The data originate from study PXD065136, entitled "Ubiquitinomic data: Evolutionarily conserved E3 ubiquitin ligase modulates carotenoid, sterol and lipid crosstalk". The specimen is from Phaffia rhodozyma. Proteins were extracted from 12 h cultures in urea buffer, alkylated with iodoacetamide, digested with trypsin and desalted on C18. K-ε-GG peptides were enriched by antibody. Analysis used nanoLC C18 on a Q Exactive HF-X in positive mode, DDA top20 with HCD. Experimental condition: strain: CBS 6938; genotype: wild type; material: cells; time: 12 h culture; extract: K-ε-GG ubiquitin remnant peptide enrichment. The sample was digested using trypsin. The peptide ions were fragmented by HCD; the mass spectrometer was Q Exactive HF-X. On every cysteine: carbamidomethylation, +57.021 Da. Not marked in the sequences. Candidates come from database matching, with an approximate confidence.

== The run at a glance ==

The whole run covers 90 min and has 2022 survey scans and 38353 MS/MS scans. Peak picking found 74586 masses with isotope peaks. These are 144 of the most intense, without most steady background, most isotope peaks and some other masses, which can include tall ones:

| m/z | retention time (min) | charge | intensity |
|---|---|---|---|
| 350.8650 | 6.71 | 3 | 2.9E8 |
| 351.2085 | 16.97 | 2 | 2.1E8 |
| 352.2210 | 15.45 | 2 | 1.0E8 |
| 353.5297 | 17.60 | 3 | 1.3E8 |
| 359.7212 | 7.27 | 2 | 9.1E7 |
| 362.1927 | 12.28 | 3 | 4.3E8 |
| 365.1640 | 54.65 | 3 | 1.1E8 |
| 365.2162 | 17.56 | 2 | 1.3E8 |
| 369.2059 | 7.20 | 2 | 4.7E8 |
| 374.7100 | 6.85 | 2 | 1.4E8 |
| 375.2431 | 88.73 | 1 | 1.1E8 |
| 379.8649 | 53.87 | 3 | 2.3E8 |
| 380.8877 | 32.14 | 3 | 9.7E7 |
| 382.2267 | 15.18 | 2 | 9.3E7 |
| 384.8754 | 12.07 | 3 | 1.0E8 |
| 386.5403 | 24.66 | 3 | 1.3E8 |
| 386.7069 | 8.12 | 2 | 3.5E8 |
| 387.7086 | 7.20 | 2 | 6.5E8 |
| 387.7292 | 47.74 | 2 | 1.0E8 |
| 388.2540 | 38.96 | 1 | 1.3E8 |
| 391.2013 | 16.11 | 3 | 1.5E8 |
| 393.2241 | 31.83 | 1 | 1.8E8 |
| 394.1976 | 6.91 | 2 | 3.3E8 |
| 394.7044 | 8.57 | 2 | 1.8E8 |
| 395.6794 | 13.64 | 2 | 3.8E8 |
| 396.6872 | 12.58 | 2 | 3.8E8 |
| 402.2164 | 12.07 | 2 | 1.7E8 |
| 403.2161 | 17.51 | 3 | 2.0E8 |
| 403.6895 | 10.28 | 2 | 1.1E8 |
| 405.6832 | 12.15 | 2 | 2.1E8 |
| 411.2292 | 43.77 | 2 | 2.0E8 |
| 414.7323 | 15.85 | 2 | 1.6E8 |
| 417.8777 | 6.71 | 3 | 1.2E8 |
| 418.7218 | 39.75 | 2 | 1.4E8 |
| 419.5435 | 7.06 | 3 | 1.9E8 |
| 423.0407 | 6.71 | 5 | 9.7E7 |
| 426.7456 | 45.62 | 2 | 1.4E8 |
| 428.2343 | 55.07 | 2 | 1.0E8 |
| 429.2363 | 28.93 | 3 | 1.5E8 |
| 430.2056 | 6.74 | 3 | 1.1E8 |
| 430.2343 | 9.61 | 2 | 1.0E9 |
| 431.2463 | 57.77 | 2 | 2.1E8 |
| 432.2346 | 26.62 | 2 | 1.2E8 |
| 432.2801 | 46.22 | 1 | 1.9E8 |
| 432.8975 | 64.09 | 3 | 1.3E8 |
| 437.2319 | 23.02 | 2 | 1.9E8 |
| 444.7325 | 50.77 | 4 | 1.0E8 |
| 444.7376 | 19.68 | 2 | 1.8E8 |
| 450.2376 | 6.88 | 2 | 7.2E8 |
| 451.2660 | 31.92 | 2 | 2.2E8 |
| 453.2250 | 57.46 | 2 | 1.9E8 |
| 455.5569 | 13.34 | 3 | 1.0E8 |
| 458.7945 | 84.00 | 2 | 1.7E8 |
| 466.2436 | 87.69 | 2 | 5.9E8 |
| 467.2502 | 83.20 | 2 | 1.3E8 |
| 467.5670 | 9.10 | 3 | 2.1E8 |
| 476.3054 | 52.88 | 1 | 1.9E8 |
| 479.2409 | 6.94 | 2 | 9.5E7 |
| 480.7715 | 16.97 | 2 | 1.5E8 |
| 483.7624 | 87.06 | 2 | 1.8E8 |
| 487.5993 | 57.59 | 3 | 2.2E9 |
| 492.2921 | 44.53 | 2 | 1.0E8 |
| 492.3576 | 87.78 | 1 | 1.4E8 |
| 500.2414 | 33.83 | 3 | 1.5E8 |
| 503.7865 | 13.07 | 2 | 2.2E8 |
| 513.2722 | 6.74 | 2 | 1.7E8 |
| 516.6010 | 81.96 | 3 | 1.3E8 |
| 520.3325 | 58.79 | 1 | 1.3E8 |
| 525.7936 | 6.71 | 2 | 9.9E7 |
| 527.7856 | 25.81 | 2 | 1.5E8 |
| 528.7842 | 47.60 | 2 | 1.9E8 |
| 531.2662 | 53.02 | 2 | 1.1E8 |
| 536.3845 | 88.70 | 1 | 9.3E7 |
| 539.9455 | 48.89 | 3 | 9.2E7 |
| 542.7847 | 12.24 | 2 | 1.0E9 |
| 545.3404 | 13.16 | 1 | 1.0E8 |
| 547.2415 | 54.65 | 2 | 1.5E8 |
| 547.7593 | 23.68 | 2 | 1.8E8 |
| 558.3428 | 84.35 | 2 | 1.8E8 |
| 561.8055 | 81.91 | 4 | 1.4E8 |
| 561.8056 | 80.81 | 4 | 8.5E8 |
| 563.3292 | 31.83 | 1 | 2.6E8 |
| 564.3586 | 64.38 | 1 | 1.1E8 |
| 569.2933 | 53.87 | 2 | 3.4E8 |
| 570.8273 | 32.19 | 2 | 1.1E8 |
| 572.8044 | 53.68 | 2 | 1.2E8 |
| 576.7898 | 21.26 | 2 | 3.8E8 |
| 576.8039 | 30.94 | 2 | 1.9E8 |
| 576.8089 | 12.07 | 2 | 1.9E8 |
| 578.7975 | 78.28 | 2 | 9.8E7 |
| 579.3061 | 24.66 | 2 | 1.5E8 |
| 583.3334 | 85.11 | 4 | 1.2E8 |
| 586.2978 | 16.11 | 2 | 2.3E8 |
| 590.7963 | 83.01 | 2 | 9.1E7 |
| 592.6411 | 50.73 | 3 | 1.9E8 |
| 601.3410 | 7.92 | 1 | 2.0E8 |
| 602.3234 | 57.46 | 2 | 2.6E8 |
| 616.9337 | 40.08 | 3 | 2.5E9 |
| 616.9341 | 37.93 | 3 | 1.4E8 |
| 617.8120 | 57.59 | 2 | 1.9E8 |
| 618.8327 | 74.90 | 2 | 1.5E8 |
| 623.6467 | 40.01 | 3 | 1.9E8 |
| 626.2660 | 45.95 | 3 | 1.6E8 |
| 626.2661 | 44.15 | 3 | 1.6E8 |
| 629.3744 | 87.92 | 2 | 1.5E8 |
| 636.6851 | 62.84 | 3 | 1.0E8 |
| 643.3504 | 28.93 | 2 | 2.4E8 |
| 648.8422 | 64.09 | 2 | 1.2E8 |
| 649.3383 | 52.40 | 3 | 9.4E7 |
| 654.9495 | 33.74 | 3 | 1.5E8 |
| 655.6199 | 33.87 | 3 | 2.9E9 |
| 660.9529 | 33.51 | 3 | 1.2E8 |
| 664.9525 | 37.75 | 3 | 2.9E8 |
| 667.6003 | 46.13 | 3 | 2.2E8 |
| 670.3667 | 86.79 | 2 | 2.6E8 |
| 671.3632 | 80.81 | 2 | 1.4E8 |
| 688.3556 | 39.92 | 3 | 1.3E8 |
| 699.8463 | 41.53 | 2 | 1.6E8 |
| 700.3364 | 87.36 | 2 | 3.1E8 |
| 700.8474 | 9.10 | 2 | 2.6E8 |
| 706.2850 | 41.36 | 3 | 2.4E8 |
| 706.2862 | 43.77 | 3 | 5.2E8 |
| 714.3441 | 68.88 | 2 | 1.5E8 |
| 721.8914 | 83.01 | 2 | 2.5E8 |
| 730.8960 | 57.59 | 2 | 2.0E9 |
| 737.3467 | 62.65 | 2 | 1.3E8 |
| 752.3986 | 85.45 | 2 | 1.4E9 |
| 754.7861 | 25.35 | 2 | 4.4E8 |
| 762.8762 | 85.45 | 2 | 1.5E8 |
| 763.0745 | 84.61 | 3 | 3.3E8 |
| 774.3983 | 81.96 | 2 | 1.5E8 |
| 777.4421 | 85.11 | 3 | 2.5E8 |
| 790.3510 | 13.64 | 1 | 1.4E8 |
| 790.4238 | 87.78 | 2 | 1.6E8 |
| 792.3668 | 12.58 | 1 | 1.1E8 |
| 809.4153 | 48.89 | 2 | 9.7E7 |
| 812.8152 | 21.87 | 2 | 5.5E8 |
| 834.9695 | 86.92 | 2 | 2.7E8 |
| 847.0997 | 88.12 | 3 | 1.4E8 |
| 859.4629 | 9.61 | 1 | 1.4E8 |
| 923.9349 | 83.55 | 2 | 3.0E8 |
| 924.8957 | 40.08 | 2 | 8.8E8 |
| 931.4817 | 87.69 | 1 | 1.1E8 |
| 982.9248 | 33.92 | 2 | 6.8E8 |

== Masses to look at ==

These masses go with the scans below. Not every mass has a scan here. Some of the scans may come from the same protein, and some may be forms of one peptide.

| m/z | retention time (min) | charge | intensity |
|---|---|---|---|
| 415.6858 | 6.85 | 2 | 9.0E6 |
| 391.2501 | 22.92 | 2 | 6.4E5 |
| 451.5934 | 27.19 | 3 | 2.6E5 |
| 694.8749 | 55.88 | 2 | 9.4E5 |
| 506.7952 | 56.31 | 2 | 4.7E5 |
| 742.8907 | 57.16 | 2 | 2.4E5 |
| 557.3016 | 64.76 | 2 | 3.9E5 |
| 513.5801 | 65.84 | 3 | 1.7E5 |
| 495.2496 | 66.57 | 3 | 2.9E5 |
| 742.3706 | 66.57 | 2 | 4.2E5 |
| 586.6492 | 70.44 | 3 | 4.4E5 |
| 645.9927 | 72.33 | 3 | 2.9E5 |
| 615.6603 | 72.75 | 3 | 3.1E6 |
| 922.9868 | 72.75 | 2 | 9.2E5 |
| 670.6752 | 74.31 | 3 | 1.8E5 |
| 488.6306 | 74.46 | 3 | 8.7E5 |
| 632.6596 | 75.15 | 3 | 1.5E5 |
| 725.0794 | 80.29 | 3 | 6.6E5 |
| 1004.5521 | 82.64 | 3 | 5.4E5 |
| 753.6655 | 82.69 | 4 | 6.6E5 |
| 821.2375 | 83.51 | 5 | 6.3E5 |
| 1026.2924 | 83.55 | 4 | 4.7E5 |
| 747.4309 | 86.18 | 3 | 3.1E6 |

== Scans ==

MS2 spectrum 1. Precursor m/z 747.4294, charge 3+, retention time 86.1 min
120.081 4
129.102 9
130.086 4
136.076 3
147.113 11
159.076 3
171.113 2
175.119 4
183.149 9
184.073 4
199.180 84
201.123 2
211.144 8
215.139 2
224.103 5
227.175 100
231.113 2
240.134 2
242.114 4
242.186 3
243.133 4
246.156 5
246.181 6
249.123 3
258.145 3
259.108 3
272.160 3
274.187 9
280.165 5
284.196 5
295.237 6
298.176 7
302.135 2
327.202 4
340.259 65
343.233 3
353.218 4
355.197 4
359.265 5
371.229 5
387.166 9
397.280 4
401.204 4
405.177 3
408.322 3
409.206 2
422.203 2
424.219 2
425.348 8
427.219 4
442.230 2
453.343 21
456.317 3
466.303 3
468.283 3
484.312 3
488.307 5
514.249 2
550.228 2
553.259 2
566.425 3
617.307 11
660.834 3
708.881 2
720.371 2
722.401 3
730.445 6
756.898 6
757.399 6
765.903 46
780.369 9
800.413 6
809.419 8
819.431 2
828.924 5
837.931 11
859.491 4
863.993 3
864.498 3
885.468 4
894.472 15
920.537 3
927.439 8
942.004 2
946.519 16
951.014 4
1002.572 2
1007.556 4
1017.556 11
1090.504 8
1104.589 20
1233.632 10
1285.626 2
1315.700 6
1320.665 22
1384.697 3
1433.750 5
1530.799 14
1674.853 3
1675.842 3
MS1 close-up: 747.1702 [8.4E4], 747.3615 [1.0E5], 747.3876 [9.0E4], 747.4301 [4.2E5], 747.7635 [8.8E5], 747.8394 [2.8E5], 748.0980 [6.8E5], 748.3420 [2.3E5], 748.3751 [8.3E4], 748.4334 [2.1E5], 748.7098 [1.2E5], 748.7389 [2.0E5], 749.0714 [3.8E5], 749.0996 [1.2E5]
Fragment ions: 147.113 (y1), 246.181 (y2), 359.265 (y3), 488.307 (y4), 730.445 (y5), 859.491 (y6), 946.519 (y7), 1017.556 (y8), 1104.589 (y9), 1233.632 (y10), 1320.665 (y11), 660.834 (y11++), 1433.750 (y12), 1530.799 (y13), 765.903 (y13++), 809.419 (y14++), 1674.853 (y15), 837.931 (y15++), 894.472 (y16++), 951.014 (y17++), 1007.556 (y18++), 227.175 (b2), 340.259 (b3), 453.343 (b4), 566.425 (b5), 129.102 (y1-H2O), 130.086 (y1-NH3), 756.898 (y13-H2O++), 800.413 (y14-H2O++), 828.924 (y15-H2O++), 885.468 (y16-H2O++), 942.004 (y17-H2O++), 199.180 (a2), 425.348 (a4), 159.076 (int SA), 171.113 (int LG), 183.149 (int PL-CO), 201.123 (int LS), 211.144 (int PL), 215.139 (int EL-CO), 224.103 (int GSP-H2O), 240.134 (int LGS-H2O), 242.114 (int GSP), 243.133 (int EL), 258.145 (int LGS), 280.165 (int SPL-H2O), 284.196 (int LLG), 298.176 (int SPL), 355.197 (int LGSP), 371.229 (int LLGS), 397.280 (int LLLG), 427.219 (int PLSE), 514.249 (int PLSES), 757.399 (y13-H2O++ iso1), 1675.842 (y15 iso1)
Possible sequences:
#1 IILLLGSPLSESASEK(+114.04)ELVK (confidence 99%)

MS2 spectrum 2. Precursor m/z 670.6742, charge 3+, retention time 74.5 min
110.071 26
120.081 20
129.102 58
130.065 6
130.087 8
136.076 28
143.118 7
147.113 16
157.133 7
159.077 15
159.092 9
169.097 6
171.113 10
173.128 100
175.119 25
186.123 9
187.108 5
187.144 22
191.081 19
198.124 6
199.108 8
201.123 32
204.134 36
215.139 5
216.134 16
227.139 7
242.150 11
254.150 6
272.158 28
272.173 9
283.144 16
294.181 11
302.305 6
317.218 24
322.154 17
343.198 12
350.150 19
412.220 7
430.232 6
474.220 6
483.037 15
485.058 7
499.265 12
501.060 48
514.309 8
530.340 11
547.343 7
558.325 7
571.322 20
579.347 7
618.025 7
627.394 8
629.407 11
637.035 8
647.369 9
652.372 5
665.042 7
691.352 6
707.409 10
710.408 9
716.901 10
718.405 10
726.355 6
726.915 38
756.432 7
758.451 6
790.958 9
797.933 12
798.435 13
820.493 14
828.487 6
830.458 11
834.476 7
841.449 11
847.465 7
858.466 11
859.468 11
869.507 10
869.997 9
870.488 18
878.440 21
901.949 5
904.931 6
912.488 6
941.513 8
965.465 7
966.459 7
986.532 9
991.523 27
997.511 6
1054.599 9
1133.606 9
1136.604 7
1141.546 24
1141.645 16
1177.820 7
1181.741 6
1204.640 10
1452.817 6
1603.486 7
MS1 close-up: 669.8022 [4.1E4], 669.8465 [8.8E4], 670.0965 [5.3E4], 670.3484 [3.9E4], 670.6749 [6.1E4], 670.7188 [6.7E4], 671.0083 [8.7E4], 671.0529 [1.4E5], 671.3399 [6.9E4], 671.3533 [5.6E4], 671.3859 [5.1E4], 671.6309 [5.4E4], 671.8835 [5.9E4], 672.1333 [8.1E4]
Fragment ions: 175.119 (y1), 530.340 (y3), 629.407 (y4), 758.451 (y5), 986.532 (y7), 1133.606 (y8), 1204.640 (y9), 201.123 (b2), 173.128 (a2), 120.081 (immonium F)
Possible sequences:
#1 SLSSACSLAFNNEVLK(+114.04)R (confidence 95%)
Likely co-fragmented peptide: TGLASKPTLPSHLQYVLGK, 3+, precursor 670.72. Ions: 147.113 (y1), 159.077 (b2), 204.134 (y2), 272.158 (b3), 317.218 (y3), 343.198 (b4), 430.232 (b5), 558.325 (b6), 579.347 (y5), 707.409 (y6), 820.493 (y7), 869.507 (b9), 1452.817 (y13)

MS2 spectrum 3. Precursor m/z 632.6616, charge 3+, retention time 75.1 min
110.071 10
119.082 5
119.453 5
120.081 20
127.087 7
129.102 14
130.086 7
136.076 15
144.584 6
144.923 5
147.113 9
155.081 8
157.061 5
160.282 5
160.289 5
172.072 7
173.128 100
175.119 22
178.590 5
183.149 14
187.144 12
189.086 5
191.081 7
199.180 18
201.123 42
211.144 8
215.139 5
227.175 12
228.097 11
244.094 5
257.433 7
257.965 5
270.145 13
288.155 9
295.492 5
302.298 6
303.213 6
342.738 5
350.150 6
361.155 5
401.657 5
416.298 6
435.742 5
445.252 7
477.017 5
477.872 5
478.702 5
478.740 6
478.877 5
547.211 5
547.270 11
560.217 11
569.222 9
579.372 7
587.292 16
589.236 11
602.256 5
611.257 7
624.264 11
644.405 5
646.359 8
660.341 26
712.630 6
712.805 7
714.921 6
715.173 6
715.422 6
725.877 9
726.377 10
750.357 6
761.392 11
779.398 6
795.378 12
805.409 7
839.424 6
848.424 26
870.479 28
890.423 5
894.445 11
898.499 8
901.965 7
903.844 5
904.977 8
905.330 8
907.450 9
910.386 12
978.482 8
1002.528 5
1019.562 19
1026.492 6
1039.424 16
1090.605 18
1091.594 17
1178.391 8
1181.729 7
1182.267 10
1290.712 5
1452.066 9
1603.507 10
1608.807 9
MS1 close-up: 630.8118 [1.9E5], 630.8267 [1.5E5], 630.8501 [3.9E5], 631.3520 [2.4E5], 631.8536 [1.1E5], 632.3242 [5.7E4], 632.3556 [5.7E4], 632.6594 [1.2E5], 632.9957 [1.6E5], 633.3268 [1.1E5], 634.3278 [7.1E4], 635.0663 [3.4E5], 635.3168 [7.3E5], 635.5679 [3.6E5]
Relative to scan 2, the neutral mass is about 114.04 Da lighter. Shared peaks include that scan's b2 and y1. Shifted by that mass: scan 2's y3 to 416.298, y5 to 644.405, y8 to 1019.562, y9 to 1090.605.
Fragment ions: 175.119 (y1), 303.213 (y2), 416.298 (y3), 644.405 (y5), 1019.562 (y8), 1090.605 (y9), 1290.712 (y11), 725.877 (y12++), 761.392 (y13++), 1608.807 (y14), 848.424 (y15++), 904.977 (y16++), 201.123 (b2), 288.155 (b3), 1002.528 (y8-NH3), 839.424 (y15-H2O++), 270.145 (b3-H2O), 173.128 (a2), 361.155 (int CSL), 120.081 (immonium F), 726.377 (y12++ iso1)
Possible sequences:
#1 SLSSACSLAFNNEVLKR (confidence 99%)

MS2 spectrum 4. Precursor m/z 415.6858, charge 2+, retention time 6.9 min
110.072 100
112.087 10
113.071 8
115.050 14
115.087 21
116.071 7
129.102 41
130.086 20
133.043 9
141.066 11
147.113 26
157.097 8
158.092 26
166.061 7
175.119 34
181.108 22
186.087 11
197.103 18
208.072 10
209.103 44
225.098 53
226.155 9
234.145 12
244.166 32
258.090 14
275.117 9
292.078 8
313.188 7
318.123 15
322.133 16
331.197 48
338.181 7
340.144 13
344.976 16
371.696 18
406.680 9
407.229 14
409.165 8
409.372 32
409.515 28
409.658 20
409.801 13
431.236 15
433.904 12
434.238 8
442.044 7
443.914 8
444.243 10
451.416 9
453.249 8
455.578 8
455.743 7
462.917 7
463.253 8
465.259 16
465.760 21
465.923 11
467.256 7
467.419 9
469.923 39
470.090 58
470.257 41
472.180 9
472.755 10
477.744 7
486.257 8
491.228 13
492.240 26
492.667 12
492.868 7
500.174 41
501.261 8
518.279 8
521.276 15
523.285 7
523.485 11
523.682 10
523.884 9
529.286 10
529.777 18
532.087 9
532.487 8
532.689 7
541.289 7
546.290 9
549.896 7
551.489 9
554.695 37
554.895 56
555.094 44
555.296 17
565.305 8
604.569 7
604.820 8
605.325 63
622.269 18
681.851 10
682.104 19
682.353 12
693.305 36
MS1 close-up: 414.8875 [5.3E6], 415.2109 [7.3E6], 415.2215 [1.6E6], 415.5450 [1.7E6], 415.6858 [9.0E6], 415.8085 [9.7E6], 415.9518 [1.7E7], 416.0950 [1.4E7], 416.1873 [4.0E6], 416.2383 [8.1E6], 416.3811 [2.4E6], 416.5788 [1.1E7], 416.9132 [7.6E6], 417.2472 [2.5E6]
Fragment ions: 147.113 (y1), 234.145 (y2), 331.197 (y3), 491.228 (y4), 622.269 (y5), 693.305 (y6), 209.103 (b2), 340.144 (b3), 500.174 (b4), 129.102 (y1-H2O), 130.086 (y1-NH3), 313.188 (y3-H2O), 322.133 (b3-H2O), 181.108 (a2), 472.180 (a4), 406.680 (precursor-H2O++), 110.072 (immonium H), 133.043 (immonium C(cam))
Possible sequences:
#1 HAMCPSK (confidence 99%)

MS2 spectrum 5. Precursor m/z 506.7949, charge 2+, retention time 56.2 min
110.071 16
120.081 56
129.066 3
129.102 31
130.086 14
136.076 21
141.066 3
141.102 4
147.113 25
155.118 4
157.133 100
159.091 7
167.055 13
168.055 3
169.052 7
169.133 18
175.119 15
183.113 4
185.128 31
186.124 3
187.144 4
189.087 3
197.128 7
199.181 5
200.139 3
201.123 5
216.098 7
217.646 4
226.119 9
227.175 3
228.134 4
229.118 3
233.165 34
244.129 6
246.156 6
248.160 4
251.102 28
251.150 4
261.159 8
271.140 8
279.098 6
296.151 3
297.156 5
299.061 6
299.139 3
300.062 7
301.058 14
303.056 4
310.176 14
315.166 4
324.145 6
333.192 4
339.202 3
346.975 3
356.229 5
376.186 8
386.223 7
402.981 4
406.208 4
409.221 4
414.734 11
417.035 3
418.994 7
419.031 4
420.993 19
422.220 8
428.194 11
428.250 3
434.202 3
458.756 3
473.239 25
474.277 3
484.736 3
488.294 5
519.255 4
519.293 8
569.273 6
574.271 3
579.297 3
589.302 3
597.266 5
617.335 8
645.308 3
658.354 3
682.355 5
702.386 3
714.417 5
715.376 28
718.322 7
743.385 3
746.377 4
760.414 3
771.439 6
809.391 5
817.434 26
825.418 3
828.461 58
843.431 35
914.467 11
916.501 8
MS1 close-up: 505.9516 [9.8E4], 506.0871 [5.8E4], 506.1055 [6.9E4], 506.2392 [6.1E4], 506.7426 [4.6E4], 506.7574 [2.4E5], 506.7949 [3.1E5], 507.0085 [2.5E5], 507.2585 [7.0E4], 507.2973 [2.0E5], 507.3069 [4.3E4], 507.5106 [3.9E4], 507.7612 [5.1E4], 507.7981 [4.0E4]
Fragment ions: none
Possible sequences: not identified

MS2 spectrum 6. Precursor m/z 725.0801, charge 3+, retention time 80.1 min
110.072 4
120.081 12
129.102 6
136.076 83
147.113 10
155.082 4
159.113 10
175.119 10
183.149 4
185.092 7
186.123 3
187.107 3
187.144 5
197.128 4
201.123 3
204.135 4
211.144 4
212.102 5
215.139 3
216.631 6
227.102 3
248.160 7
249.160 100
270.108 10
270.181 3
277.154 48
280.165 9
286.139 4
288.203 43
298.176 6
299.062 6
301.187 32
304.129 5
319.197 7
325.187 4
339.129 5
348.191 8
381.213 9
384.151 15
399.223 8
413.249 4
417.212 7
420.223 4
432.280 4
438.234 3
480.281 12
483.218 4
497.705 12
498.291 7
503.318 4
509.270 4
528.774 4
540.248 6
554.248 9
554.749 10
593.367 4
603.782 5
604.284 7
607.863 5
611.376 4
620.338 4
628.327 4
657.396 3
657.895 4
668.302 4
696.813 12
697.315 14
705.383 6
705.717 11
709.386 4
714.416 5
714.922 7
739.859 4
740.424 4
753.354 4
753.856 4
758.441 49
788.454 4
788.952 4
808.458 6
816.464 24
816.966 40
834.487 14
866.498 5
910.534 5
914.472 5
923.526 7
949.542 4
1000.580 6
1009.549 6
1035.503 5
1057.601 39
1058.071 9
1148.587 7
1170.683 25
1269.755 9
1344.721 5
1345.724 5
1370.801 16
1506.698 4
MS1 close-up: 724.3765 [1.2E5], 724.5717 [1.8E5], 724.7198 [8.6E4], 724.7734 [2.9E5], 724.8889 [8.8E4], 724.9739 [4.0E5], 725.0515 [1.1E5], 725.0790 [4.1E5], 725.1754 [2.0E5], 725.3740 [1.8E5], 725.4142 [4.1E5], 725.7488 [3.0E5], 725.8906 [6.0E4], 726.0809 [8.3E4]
Fragment ions: 147.113 (y1), 248.160 (y2), 319.197 (y3), 432.280 (y4), 503.318 (y5), 758.441 (y8), 1000.580 (y9), 1057.601 (y10), 1170.683 (y11), 1269.755 (y12), 1370.801 (y13), 834.487 (y16++), 277.154 (b2), 348.191 (b3), 129.102 (y1-H2O), 301.187 (y3-H2O), 740.424 (y8-H2O), 417.212 (b4-H2O), 249.160 (a2), 185.092 (int PS), 187.144 (int IT-CO), 197.128 (int IT-H2O), 201.123 (int SI), 215.139 (int IT), 270.181 (int VIG), 280.165 (int PSI-H2O), 298.176 (int PSI), 399.223 (int PSIT), 413.249 (int IGK(+114.04)), 498.291 (int PSITV), 611.376 (int PSITVI), 136.076 (immonium Y)
Possible sequences:
#1 YLASAPSITVIGK(+114.04)PSAALATK (confidence 99%)

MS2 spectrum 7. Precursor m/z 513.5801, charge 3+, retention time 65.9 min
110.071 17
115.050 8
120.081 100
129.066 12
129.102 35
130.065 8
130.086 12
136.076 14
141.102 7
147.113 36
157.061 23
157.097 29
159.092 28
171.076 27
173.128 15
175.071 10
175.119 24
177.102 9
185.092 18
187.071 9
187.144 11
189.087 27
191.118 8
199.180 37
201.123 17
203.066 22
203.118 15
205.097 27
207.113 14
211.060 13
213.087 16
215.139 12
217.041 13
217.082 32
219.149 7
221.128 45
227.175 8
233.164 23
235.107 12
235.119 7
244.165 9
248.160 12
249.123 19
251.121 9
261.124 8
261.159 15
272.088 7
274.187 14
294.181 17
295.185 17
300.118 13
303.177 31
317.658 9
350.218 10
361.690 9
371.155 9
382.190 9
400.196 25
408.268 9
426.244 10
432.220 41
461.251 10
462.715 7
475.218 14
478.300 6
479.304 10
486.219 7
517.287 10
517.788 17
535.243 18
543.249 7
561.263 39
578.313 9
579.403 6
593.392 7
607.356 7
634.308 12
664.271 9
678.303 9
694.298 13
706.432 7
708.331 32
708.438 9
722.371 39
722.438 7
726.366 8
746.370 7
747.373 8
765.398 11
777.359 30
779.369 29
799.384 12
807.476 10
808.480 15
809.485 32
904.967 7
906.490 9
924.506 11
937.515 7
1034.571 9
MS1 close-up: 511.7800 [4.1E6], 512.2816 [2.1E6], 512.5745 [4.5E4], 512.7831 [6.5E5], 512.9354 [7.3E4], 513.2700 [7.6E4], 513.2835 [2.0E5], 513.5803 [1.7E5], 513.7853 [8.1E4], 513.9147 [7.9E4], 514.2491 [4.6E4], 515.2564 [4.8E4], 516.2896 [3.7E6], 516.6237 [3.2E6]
Fragment ions: 175.119 (y1), 303.177 (y3), 432.220 (y4), 561.263 (y5), 708.331 (y6), 779.369 (y7), 185.092 (b2), 300.118 (b3), 371.155 (b4), 543.249 (y5-H2O), 157.097 (a2), 461.251 (int AFK(+114.04)), 120.081 (immonium F)
Possible sequences:
#1 SPDAFK(+114.04)AFEEGAR (confidence 99%)

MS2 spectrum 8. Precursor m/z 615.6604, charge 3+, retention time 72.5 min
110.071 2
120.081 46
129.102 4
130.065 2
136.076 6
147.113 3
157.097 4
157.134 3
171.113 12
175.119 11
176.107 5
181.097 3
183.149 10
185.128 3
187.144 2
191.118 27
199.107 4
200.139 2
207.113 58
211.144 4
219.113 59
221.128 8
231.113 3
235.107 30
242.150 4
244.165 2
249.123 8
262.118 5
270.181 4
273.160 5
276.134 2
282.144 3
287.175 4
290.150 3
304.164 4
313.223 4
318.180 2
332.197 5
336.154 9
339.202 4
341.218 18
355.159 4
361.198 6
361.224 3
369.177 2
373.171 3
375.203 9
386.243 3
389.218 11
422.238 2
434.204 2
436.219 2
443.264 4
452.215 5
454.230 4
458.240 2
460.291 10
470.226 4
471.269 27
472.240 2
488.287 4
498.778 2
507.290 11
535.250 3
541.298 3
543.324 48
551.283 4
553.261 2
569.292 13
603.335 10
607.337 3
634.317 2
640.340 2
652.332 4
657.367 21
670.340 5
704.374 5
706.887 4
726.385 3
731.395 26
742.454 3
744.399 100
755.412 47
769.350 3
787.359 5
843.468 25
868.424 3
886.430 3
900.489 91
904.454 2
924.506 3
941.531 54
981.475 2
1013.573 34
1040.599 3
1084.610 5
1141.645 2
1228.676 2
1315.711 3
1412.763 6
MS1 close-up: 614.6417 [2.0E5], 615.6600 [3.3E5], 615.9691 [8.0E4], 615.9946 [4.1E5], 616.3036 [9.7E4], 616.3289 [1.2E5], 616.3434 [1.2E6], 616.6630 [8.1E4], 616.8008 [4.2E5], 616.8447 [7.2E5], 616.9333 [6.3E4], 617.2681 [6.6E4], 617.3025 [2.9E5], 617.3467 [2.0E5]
Fragment ions: 175.119 (y1), 361.198 (y2), 603.335 (y3), 731.395 (y4), 941.531 (y6), 471.269 (y6++), 1040.599 (y7), 1141.645 (y8), 1228.676 (y9), 1315.711 (y10), 1412.763 (y11), 706.887 (y11++), 755.412 (y12++), 235.107 (b2), 336.154 (b3), 924.506 (y6-NH3), 787.359 (b8-H2O), 886.430 (b9-H2O), 207.113 (a2), 282.144 (int PPS), 339.202 (int PIQ), 369.177 (int PPSS), 373.171 (int PSST), 470.226 (int PPSST), 472.240 (int PSSTV), 569.292 (int PPSSTV), 120.081 (immonium F)
Possible sequences:
#1 SFTPPSSTVPIQK(+114.04)WR (confidence 99%)
Likely co-fragmented peptide: FALGVSNPSALR, 2+, precursor 616.34. Ions: 219.113 (b2), 332.197 (b3), 389.218 (b4), 488.287 (b5), 543.324 (y5), 657.367 (y6), 744.399 (y7), 843.468 (y8), 900.489 (y9), 1013.573 (y10), 1084.610 (y11)

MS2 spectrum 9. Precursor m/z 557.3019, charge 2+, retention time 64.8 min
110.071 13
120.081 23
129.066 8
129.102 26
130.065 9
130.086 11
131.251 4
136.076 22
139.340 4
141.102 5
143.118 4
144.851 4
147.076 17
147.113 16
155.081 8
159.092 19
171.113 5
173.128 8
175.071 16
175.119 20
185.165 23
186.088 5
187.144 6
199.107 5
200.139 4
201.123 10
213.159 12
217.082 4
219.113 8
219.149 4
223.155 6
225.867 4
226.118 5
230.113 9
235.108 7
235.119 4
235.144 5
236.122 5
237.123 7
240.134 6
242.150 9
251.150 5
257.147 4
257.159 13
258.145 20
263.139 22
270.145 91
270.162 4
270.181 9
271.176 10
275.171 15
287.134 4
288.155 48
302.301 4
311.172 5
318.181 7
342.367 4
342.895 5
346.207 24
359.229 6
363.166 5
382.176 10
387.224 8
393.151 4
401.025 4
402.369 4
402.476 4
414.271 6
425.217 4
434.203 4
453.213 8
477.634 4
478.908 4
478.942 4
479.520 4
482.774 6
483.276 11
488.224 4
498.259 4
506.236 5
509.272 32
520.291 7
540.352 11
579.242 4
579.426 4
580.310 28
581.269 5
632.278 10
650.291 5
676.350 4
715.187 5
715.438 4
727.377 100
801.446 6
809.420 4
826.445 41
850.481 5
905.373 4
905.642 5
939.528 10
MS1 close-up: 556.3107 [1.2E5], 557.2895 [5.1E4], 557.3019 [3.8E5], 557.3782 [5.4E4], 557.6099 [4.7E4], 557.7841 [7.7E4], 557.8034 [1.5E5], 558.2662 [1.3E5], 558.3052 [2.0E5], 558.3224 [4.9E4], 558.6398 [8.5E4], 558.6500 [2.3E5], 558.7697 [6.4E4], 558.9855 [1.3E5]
Fragment ions: 147.113 (y1), 275.171 (y2), 346.207 (y3), 509.272 (y4), 580.310 (y5), 727.377 (y6), 826.445 (y7), 939.528 (y8), 175.071 (b2), 288.155 (b3), 387.224 (b4), 129.102 (y1-H2O), 130.086 (y1-NH3), 257.159 (y2-H2O), 258.145 (y2-NH3), 809.420 (y7-NH3), 270.145 (b3-H2O), 147.076 (a2), 359.229 (a4), 173.128 (int SL-CO), 185.165 (int LV-CO), 201.123 (int SL), 213.159 (int LV), 219.113 (int FA), 235.108 (int AY), 318.181 (int VFA), 363.166 (int YAQ), 382.176 (int FAY), 434.203 (int AYAQ), 453.213 (int FAYA), 120.081 (immonium F), 136.076 (immonium Y)
Possible sequences:
#1 SSLVFAYAQK (confidence 99%)

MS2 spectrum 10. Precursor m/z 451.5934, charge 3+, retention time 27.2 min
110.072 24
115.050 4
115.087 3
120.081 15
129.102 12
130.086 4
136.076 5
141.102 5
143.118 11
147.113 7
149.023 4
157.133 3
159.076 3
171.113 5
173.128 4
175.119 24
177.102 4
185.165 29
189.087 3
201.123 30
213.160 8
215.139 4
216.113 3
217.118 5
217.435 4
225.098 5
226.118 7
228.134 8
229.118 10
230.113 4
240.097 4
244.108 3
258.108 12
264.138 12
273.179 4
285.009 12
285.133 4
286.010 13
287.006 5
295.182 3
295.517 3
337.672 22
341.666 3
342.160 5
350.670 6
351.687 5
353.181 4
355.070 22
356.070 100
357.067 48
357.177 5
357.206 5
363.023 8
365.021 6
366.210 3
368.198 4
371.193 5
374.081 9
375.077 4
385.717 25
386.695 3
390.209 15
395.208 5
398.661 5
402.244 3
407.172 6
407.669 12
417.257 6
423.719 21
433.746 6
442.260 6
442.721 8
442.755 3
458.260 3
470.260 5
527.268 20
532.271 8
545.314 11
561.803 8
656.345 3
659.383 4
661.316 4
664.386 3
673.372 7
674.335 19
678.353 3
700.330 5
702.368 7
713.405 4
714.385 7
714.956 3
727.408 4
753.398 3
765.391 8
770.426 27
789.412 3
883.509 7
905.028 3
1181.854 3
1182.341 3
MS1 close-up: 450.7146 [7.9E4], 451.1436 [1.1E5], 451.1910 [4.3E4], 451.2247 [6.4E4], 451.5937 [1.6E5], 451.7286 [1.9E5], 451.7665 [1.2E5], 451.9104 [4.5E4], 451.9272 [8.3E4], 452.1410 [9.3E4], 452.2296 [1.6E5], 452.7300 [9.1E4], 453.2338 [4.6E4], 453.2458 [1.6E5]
Fragment ions: 175.119 (y1), 417.257 (y2), 545.314 (y3), 673.372 (y4), 770.426 (y5), 385.717 (y5++), 883.509 (y6), 442.260 (y6++), 213.160 (b2), 470.260 (b4), 656.345 (y4-NH3), 753.398 (y5-NH3), 433.746 (y6-NH3++), 561.803 (y8-H2O++), 185.165 (a2)
Possible sequences:
#1 LVQELPQQK(+114.04)R (confidence 99%)

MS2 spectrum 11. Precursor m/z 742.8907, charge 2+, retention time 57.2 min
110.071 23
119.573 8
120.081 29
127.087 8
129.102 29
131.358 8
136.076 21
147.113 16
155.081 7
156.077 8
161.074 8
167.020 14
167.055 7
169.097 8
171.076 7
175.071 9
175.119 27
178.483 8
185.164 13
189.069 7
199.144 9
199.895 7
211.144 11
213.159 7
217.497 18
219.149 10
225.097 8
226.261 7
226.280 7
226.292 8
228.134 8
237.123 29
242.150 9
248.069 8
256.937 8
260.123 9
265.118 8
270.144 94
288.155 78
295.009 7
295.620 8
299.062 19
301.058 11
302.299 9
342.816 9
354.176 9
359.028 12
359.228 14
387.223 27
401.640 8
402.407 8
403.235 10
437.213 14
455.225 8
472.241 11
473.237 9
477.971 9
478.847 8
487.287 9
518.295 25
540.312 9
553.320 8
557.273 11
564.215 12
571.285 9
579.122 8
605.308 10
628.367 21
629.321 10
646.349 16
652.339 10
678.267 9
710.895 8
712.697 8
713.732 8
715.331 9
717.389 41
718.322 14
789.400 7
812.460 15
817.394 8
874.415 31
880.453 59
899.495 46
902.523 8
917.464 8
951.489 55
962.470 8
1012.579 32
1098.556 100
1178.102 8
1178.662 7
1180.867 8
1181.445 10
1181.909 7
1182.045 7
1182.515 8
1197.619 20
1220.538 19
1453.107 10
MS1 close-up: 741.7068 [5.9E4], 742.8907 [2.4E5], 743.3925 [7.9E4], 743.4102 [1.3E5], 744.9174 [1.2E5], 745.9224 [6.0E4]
Against scan 9, the neutral mass is about 371.18 Da heavier. The peaks in common include that scan's b2, b3, b4 and y1. Moved by the same mass: scan 9's y2 to 646.349 (y4 here), y3 to 717.389 (y5 here), y4 to 880.453 (y6 here), y5 to 951.489 (y7 here), y6 to 1098.556 (y8 here).
Fragment ions: 147.113 (y1), 518.295 (y3), 646.349 (y4), 717.389 (y5), 880.453 (y6), 951.489 (y7), 1098.556 (y8), 1197.619 (y9), 175.071 (b2), 288.155 (b3), 387.223 (b4), 129.102 (y1-H2O), 629.321 (y4-NH3), 270.144 (b3-H2O), 359.228 (a4), 571.285 (int AQK(+114.04)E), 120.081 (immonium F), 136.076 (immonium Y)
Possible sequences:
#1 SSLVFAYAQK(+114.04)EK (confidence 99%)

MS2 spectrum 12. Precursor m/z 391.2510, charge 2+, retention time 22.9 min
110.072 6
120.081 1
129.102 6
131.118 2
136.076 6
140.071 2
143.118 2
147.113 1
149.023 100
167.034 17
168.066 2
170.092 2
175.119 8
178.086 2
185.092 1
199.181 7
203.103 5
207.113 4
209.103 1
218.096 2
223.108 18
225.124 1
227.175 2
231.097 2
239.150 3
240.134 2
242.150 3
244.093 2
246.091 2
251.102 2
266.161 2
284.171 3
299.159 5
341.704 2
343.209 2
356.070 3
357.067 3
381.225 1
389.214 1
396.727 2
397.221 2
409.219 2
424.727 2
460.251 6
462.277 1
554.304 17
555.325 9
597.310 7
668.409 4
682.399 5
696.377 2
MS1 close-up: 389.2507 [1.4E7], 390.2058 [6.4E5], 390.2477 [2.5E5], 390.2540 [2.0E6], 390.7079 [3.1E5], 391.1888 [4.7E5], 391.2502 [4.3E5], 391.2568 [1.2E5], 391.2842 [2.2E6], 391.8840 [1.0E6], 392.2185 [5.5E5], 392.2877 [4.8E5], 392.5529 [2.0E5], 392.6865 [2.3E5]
Fragment ions: 147.113 (y1), 284.171 (y2), 555.325 (y5), 668.409 (y6), 227.175 (b2), 129.102 (y1-H2O), 266.161 (y2-H2O), 199.181 (a2), 110.072 (immonium H)
Possible sequences:
#1 ILSALHK (confidence 90%)
Likely co-fragmented peptide: TENMVHAVDR, 3+, precursor 391.19. Ions: 175.119 (y1), 231.097 (b2), 389.214 (y3), 460.251 (y4), 597.310 (y5), 696.377 (y6)

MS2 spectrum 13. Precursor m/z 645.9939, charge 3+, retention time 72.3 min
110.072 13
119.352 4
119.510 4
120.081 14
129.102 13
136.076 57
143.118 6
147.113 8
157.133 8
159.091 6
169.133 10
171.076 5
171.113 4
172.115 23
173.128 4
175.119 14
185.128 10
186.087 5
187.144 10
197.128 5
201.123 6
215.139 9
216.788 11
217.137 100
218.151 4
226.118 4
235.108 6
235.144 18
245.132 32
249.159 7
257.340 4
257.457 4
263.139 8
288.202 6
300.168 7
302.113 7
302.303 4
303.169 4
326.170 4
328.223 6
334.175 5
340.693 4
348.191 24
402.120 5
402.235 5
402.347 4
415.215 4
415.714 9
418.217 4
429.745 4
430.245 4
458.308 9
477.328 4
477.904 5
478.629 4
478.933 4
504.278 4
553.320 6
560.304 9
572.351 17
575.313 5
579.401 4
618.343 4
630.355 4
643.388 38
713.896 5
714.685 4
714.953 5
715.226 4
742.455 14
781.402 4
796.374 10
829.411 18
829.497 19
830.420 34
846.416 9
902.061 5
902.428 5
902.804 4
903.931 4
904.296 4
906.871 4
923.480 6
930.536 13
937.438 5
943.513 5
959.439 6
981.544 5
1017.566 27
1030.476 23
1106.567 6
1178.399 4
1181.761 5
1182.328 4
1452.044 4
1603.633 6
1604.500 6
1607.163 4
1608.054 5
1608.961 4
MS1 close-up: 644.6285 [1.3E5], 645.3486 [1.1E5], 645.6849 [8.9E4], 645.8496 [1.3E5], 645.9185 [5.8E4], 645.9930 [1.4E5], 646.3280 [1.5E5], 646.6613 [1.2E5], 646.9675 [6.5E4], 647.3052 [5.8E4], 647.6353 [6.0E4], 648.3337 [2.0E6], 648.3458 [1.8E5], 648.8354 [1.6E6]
Fragment ions: 175.119 (y1), 288.202 (y2), 458.308 (y4), 572.351 (y5), 643.388 (y6), 742.455 (y7), 930.536 (y9), 1017.566 (y10), 630.355 (y11++), 846.416 (y15++), 245.132 (b2), 217.137 (a2)
Possible sequences:
#1 MIMDEGK(+114.04)STSVANGLLR (confidence 99%)

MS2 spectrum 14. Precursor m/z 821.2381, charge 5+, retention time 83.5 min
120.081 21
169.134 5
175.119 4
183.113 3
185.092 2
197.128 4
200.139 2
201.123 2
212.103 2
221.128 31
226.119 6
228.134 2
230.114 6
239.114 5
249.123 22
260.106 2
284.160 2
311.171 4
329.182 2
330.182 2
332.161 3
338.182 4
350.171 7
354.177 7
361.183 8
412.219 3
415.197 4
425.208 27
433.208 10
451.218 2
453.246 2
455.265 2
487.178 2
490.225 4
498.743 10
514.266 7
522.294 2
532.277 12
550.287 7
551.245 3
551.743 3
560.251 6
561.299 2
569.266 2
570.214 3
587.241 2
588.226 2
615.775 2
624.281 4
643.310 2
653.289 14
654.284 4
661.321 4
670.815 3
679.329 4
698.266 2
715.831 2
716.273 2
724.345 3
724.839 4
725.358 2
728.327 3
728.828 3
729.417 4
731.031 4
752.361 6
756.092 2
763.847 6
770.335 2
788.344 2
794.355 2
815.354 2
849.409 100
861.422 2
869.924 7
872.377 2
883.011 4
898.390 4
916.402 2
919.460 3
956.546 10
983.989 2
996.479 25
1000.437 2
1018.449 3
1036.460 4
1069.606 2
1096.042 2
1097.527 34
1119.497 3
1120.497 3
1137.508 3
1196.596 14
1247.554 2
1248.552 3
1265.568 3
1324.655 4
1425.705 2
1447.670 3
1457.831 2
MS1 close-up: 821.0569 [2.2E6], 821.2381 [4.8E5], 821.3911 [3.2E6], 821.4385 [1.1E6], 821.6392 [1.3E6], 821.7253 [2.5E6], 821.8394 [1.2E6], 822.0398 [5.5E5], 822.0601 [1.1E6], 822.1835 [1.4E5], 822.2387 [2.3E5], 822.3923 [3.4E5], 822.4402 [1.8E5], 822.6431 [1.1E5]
Fragment ions: 175.119 (y1), 561.299 (y5), 861.422 (y7), 670.815 (y12++), 728.327 (y13++), 763.847 (y14++), 869.924 (y16++), 919.460 (y17++), 1096.042 (y20++), 731.031 (y20+++), 239.114 (b2), 338.182 (b3), 1457.831 (b13), 729.417 (b13++), 883.011 (b16++), 956.546 (b17++), 120.081 (immonium F), 728.828 (y13++ iso1)
Possible sequences:
#1 THVYKPKPLPPAQPPLFPQQVVLADGSSFTHYTTSPR (confidence 90%)
Likely co-fragmented peptide: TFTTVEDNQTQVTFPVYEGER, 3+, precursor 821.06. Ions: 249.123 (b2), 350.171 (b3), 361.183 (y3), 451.218 (b4), 490.225 (y4), 550.287 (b5), 653.289 (y5), 679.329 (b6), 752.361 (y6), 794.355 (b7), 849.409 (y7), 996.479 (y8), 1036.460 (b9), 1097.527 (y9), 1137.508 (b10), 1196.596 (y10), 1265.568 (b11), 1324.655 (y11), 1425.705 (y12)

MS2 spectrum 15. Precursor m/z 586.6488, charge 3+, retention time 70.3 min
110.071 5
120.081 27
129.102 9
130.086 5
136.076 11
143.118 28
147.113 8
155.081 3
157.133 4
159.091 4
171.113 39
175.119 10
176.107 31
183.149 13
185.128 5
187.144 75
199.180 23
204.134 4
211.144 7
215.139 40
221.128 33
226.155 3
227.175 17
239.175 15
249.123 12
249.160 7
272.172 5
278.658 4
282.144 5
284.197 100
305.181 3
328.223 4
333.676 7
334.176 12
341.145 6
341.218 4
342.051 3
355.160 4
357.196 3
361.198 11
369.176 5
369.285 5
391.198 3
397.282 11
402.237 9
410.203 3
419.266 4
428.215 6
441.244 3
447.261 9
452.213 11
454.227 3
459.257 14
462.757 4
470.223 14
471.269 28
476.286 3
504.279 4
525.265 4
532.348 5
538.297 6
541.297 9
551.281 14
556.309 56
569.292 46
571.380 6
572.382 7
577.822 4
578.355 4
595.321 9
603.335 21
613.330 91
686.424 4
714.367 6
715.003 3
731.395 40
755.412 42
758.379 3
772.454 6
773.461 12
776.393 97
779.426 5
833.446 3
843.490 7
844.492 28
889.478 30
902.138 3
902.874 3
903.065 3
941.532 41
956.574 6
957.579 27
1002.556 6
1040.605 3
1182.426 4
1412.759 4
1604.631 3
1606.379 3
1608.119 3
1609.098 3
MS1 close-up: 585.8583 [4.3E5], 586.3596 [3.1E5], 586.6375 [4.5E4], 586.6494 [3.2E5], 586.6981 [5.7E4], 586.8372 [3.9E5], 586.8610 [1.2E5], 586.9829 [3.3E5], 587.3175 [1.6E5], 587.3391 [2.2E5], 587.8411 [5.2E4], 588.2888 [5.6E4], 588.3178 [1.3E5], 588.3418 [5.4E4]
Against scan 8, this peptide measures about 87.03 Da lighter. The peaks in common include that scan's y2, y3, y4, y6, y6++, y7, y11 and y12++. Moved by the same mass: scan 8's b3 to 249.123 (b2 here).
Fragment ions: 175.119 (y1), 361.198 (y2), 603.335 (y3), 731.395 (y4), 941.532 (y6), 471.269 (y6++), 1040.605 (y7), 1412.759 (y11), 755.412 (y12++), 249.123 (b2), 714.367 (y4-NH3), 462.757 (y6-NH3++), 221.128 (a2), 282.144 (int PPS), 369.176 (int PPSS), 470.223 (int PPSST), 569.292 (int PPSSTV), 120.081 (immonium F), 159.091 (immonium W)
Possible sequences:
#1 FTPPSSTVPIQK(+114.04)WR (confidence 99%)

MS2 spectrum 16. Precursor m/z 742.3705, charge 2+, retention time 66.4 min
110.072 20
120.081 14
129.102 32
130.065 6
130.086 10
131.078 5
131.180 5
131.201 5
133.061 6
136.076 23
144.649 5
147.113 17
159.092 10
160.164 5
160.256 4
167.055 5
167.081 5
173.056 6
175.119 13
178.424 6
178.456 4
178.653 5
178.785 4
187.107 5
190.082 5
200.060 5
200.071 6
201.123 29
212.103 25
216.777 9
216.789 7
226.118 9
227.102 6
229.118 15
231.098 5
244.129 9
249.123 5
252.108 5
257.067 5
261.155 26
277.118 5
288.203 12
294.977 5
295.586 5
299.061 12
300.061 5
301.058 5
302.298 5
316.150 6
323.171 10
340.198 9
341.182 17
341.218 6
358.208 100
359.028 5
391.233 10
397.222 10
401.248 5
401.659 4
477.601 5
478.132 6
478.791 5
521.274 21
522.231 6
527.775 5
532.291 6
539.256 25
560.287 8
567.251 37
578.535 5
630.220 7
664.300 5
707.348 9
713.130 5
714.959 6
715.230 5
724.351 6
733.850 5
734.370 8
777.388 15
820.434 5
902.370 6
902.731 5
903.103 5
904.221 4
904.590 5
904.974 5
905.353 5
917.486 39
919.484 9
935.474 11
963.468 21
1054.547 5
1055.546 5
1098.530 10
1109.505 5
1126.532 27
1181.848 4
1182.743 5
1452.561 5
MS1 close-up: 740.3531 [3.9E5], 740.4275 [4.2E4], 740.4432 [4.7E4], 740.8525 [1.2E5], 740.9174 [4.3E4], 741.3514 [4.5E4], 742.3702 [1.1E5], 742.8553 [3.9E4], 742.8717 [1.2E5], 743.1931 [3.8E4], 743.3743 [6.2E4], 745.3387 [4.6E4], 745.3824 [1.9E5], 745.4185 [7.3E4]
Fragment ions: 147.113 (y1), 261.155 (y2), 358.208 (y3), 521.274 (y4), 707.348 (y5), 820.434 (y6), 917.486 (y7), 1054.547 (y8), 527.775 (y8++), 229.118 (b2), 316.150 (b3), 567.251 (b5), 664.300 (b6), 777.388 (b7), 963.468 (b8), 1126.532 (b9), 129.102 (y1-H2O), 130.086 (y1-NH3), 244.129 (y2-NH3), 340.198 (y3-H2O), 341.182 (y3-NH3), 1109.505 (b9-NH3), 201.123 (a2), 539.256 (a5), 935.474 (a8), 1098.530 (a9), 733.850 (precursor-NH3++), 212.103 (int PN), 252.108 (int NH), 397.222 (int PLW), 560.287 (int PLWY), 110.072 (immonium H), 136.076 (immonium Y), 159.092 (immonium W), 1055.546 (y8 iso1)
Possible sequences:
#1 DLSNHPLWYPNK (confidence 99%)

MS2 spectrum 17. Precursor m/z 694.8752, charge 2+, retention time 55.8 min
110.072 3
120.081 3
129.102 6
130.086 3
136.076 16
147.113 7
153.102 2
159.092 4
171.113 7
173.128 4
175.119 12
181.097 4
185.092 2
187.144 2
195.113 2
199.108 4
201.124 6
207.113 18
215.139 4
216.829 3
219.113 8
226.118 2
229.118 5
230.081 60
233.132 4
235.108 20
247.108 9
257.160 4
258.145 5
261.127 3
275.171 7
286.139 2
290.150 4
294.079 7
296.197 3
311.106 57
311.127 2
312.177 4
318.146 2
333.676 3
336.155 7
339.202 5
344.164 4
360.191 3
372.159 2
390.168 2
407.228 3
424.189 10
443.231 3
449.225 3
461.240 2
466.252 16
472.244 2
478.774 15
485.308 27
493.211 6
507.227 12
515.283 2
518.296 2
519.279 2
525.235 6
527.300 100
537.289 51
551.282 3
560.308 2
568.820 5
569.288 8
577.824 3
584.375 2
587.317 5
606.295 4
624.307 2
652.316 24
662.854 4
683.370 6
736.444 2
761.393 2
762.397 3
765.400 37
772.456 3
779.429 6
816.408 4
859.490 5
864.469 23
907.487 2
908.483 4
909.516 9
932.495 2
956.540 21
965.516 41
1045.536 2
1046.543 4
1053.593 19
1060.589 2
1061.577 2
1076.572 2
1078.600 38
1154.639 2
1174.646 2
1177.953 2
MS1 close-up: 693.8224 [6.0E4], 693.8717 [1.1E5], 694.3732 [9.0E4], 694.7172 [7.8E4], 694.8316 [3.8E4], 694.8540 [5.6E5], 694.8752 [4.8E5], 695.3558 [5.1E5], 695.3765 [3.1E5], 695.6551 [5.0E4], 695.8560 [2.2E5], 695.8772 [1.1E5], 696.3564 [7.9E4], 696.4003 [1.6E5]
Against scan 8, the neutral mass is about 456.22 Da lighter. Recurring here: scan 8's b2 and b3. Moved by the same mass: scan 8's y3 to 147.113 (y1 here), y4 to 275.171 (y2 here), y6 to 485.308 (y4 here), y7 to 584.375 (y5 here), y9 to 772.456 (y7 here).
Fragment ions: 147.113 (y1), 275.171 (y2), 485.308 (y4), 584.375 (y5), 772.456 (y7), 859.490 (y8), 956.540 (y9), 478.774 (y9++), 1053.593 (y10), 527.300 (y10++), 1154.639 (y11), 577.824 (y11++), 235.108 (b2), 336.155 (b3), 129.102 (y1-H2O), 130.086 (y1-NH3), 257.160 (y2-H2O), 258.145 (y2-NH3), 518.296 (y10-H2O++), 568.820 (y11-H2O++), 318.146 (b3-H2O), 207.113 (a2), 339.202 (int PIQ), 443.231 (int FTPP), 472.244 (int PSSTV), 569.288 (int PPSSTV), 120.081 (immonium F)
Possible sequences:
#1 SFTPPSSTVPIQK (confidence 99%)
Likely co-fragmented peptide: SEVRPLLNPPAPQPAPSPSK, 3+, precursor 694.72. Ions: 515.283 (y5), 683.370 (y7), 908.483 (y9), 909.516 (b8), 1076.572 (y11)

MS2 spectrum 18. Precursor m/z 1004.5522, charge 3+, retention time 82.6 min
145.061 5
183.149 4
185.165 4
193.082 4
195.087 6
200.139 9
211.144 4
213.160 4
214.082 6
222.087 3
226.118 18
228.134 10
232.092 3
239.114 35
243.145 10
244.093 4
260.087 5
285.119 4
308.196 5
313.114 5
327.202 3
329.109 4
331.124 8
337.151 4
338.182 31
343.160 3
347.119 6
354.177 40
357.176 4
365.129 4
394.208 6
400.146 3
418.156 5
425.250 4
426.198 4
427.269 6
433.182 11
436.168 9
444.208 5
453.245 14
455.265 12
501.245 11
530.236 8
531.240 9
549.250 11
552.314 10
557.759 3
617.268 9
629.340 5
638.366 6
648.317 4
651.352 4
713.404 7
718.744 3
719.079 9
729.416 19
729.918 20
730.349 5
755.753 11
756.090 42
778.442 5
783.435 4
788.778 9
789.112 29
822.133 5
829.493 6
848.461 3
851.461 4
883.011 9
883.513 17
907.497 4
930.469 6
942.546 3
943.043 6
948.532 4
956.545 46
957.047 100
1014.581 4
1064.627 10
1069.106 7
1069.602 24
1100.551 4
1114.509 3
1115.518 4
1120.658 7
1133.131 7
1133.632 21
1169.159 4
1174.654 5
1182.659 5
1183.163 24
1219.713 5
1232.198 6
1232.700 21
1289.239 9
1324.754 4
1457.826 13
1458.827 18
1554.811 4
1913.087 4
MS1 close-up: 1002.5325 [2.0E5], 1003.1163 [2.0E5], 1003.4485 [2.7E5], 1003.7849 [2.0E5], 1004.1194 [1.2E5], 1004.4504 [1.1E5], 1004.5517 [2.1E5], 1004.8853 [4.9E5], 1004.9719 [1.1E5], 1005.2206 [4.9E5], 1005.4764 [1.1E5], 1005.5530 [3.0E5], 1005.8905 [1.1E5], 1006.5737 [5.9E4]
Compared with scan 14, this peptide measures about 1090.52 Da lighter. The peaks in common include that scan's b2, b3, b13, b13++, b16++ and b17++.
Fragment ions: 193.082 (y2), 365.129 (y4), 436.168 (y5), 549.250 (y6), 648.317 (y7), 1100.551 (y11), 1554.811 (y15), 239.114 (b2), 338.182 (b3), 501.245 (b4), 629.340 (b5), 1064.627 (b9), 1457.826 (b13), 729.416 (b13++), 883.011 (b16++), 956.545 (b17++), 1069.106 (b19++), 1133.131 (b20++), 1182.659 (b21++), 1232.198 (b22++), 232.092 (y3-H2O), 347.119 (y4-H2O), 418.156 (y5-H2O), 531.240 (y6-H2O), 244.093 (int ADG), 260.087 (int DGS), 308.196 (int PLP), 327.202 (int QVV), 331.124 (int ADGS), 354.177 (int PQQ), 357.176 (int LADG), 394.208 (int PPAQ), 453.245 (int PQQV), 455.265 (int PPLF), 552.314 (int PPLFP), 729.918 (b13++ iso1), 883.513 (b16++ iso1), 957.047 (b17++ iso1), 1458.827 (b13 iso1)
Possible sequences:
#1 THVYKPKPLPPAQPPLFPQQVVLADGSS (confidence 99%)

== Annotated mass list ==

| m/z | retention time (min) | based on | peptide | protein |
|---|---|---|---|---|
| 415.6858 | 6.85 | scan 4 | HAMCPSK | Uncharacterized protein (A0A0F7SQ99) |
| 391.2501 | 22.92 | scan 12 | ILSALHK | 26S proteasome regulatory complex, subunit RPN10/PSMD4 (A0A0F7SKN6) |
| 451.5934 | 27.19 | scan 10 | LVQELPQQK(+114.04)R | Presequence protease, mitochondrial (A0A0F7SL97) |
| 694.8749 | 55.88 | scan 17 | SFTPPSSTVPIQK | Presequence protease, mitochondrial (A0A0F7SL97) |
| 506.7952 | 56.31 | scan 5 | unassigned | - |
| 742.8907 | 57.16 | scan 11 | SSLVFAYAQK(+114.04)EK | Presequence protease, mitochondrial (A0A0F7SL97) |
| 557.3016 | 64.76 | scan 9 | SSLVFAYAQK | Presequence protease, mitochondrial (A0A0F7SL97) |
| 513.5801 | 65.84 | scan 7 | SPDAFK(+114.04)AFEEGAR | Presequence protease, mitochondrial (A0A0F7SL97) |
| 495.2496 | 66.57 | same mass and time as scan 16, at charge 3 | DLSNHPLWYPNK | Uncharacterized protein (A0A0F7SQ99) |
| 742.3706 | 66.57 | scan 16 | DLSNHPLWYPNK | Uncharacterized protein (A0A0F7SQ99) |
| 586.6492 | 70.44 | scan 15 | FTPPSSTVPIQK(+114.04)WR | Presequence protease, mitochondrial (A0A0F7SL97) |
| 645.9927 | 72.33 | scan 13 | MIMDEGK(+114.04)STSVANGLLR | Presequence protease, mitochondrial (A0A0F7SL97) |
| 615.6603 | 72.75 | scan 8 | SFTPPSSTVPIQK(+114.04)WR | Presequence protease, mitochondrial (A0A0F7SL97) |
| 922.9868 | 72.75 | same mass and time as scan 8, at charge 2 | SFTPPSSTVPIQK(+114.04)WR | Presequence protease, mitochondrial (A0A0F7SL97) |
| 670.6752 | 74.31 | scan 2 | SLSSACSLAFNNEVLK(+114.04)R | Presequence protease, mitochondrial (A0A0F7SL97) |
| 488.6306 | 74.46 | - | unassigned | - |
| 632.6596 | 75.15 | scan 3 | SLSSACSLAFNNEVLKR | Presequence protease, mitochondrial (A0A0F7SL97) |
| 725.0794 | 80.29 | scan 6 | YLASAPSITVIGK(+114.04)PSAALATK | Presequence protease, mitochondrial (A0A0F7SL97) |
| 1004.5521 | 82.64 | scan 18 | THVYKPKPLPPAQPPLFPQQVVLADGSS | Uncharacterized protein (A0A0F7SQ99) |
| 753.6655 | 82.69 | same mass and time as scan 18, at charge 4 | THVYKPKPLPPAQPPLFPQQVVLADGSS | Uncharacterized protein (A0A0F7SQ99) |
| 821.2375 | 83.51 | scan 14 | THVYKPKPLPPAQPPLFPQQVVLADGSSFTHYTTSPR | Uncharacterized protein (A0A0F7SQ99) |
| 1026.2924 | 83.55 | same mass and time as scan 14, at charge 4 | THVYKPKPLPPAQPPLFPQQVVLADGSSFTHYTTSPR | Uncharacterized protein (A0A0F7SQ99) |
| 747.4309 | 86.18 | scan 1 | IILLLGSPLSESASEK(+114.04)ELVK | 26S proteasome regulatory complex, subunit RPN10/PSMD4 (A0A0F7SKN6) |

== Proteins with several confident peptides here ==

- Scans 1 and 12: 2 peptides of 26S proteasome regulatory complex, subunit RPN10/PSMD4 (A0A0F7SKN6, Phaffia rhodozyma). These scans cover residues 75-81 and 113-132 of its 471 residues.
- Scans 2, 3, 6, 7, 8, 9, 10, 11, 13, 15 and 17: 10 peptides of Presequence protease, mitochondrial (A0A0F7SL97, Phaffia rhodozyma). These scans cover residues 78-92, 520-540, 748-757, 770-786, 949-961 and 983-1011 of its 1109 residues.
- Scans 4, 14, 16 and 18: 4 peptides of Uncharacterized protein (A0A0F7SQ99, Phaffia rhodozyma). These scans cover residues 25-31, 35-71 and 79-90 of its 158 residues.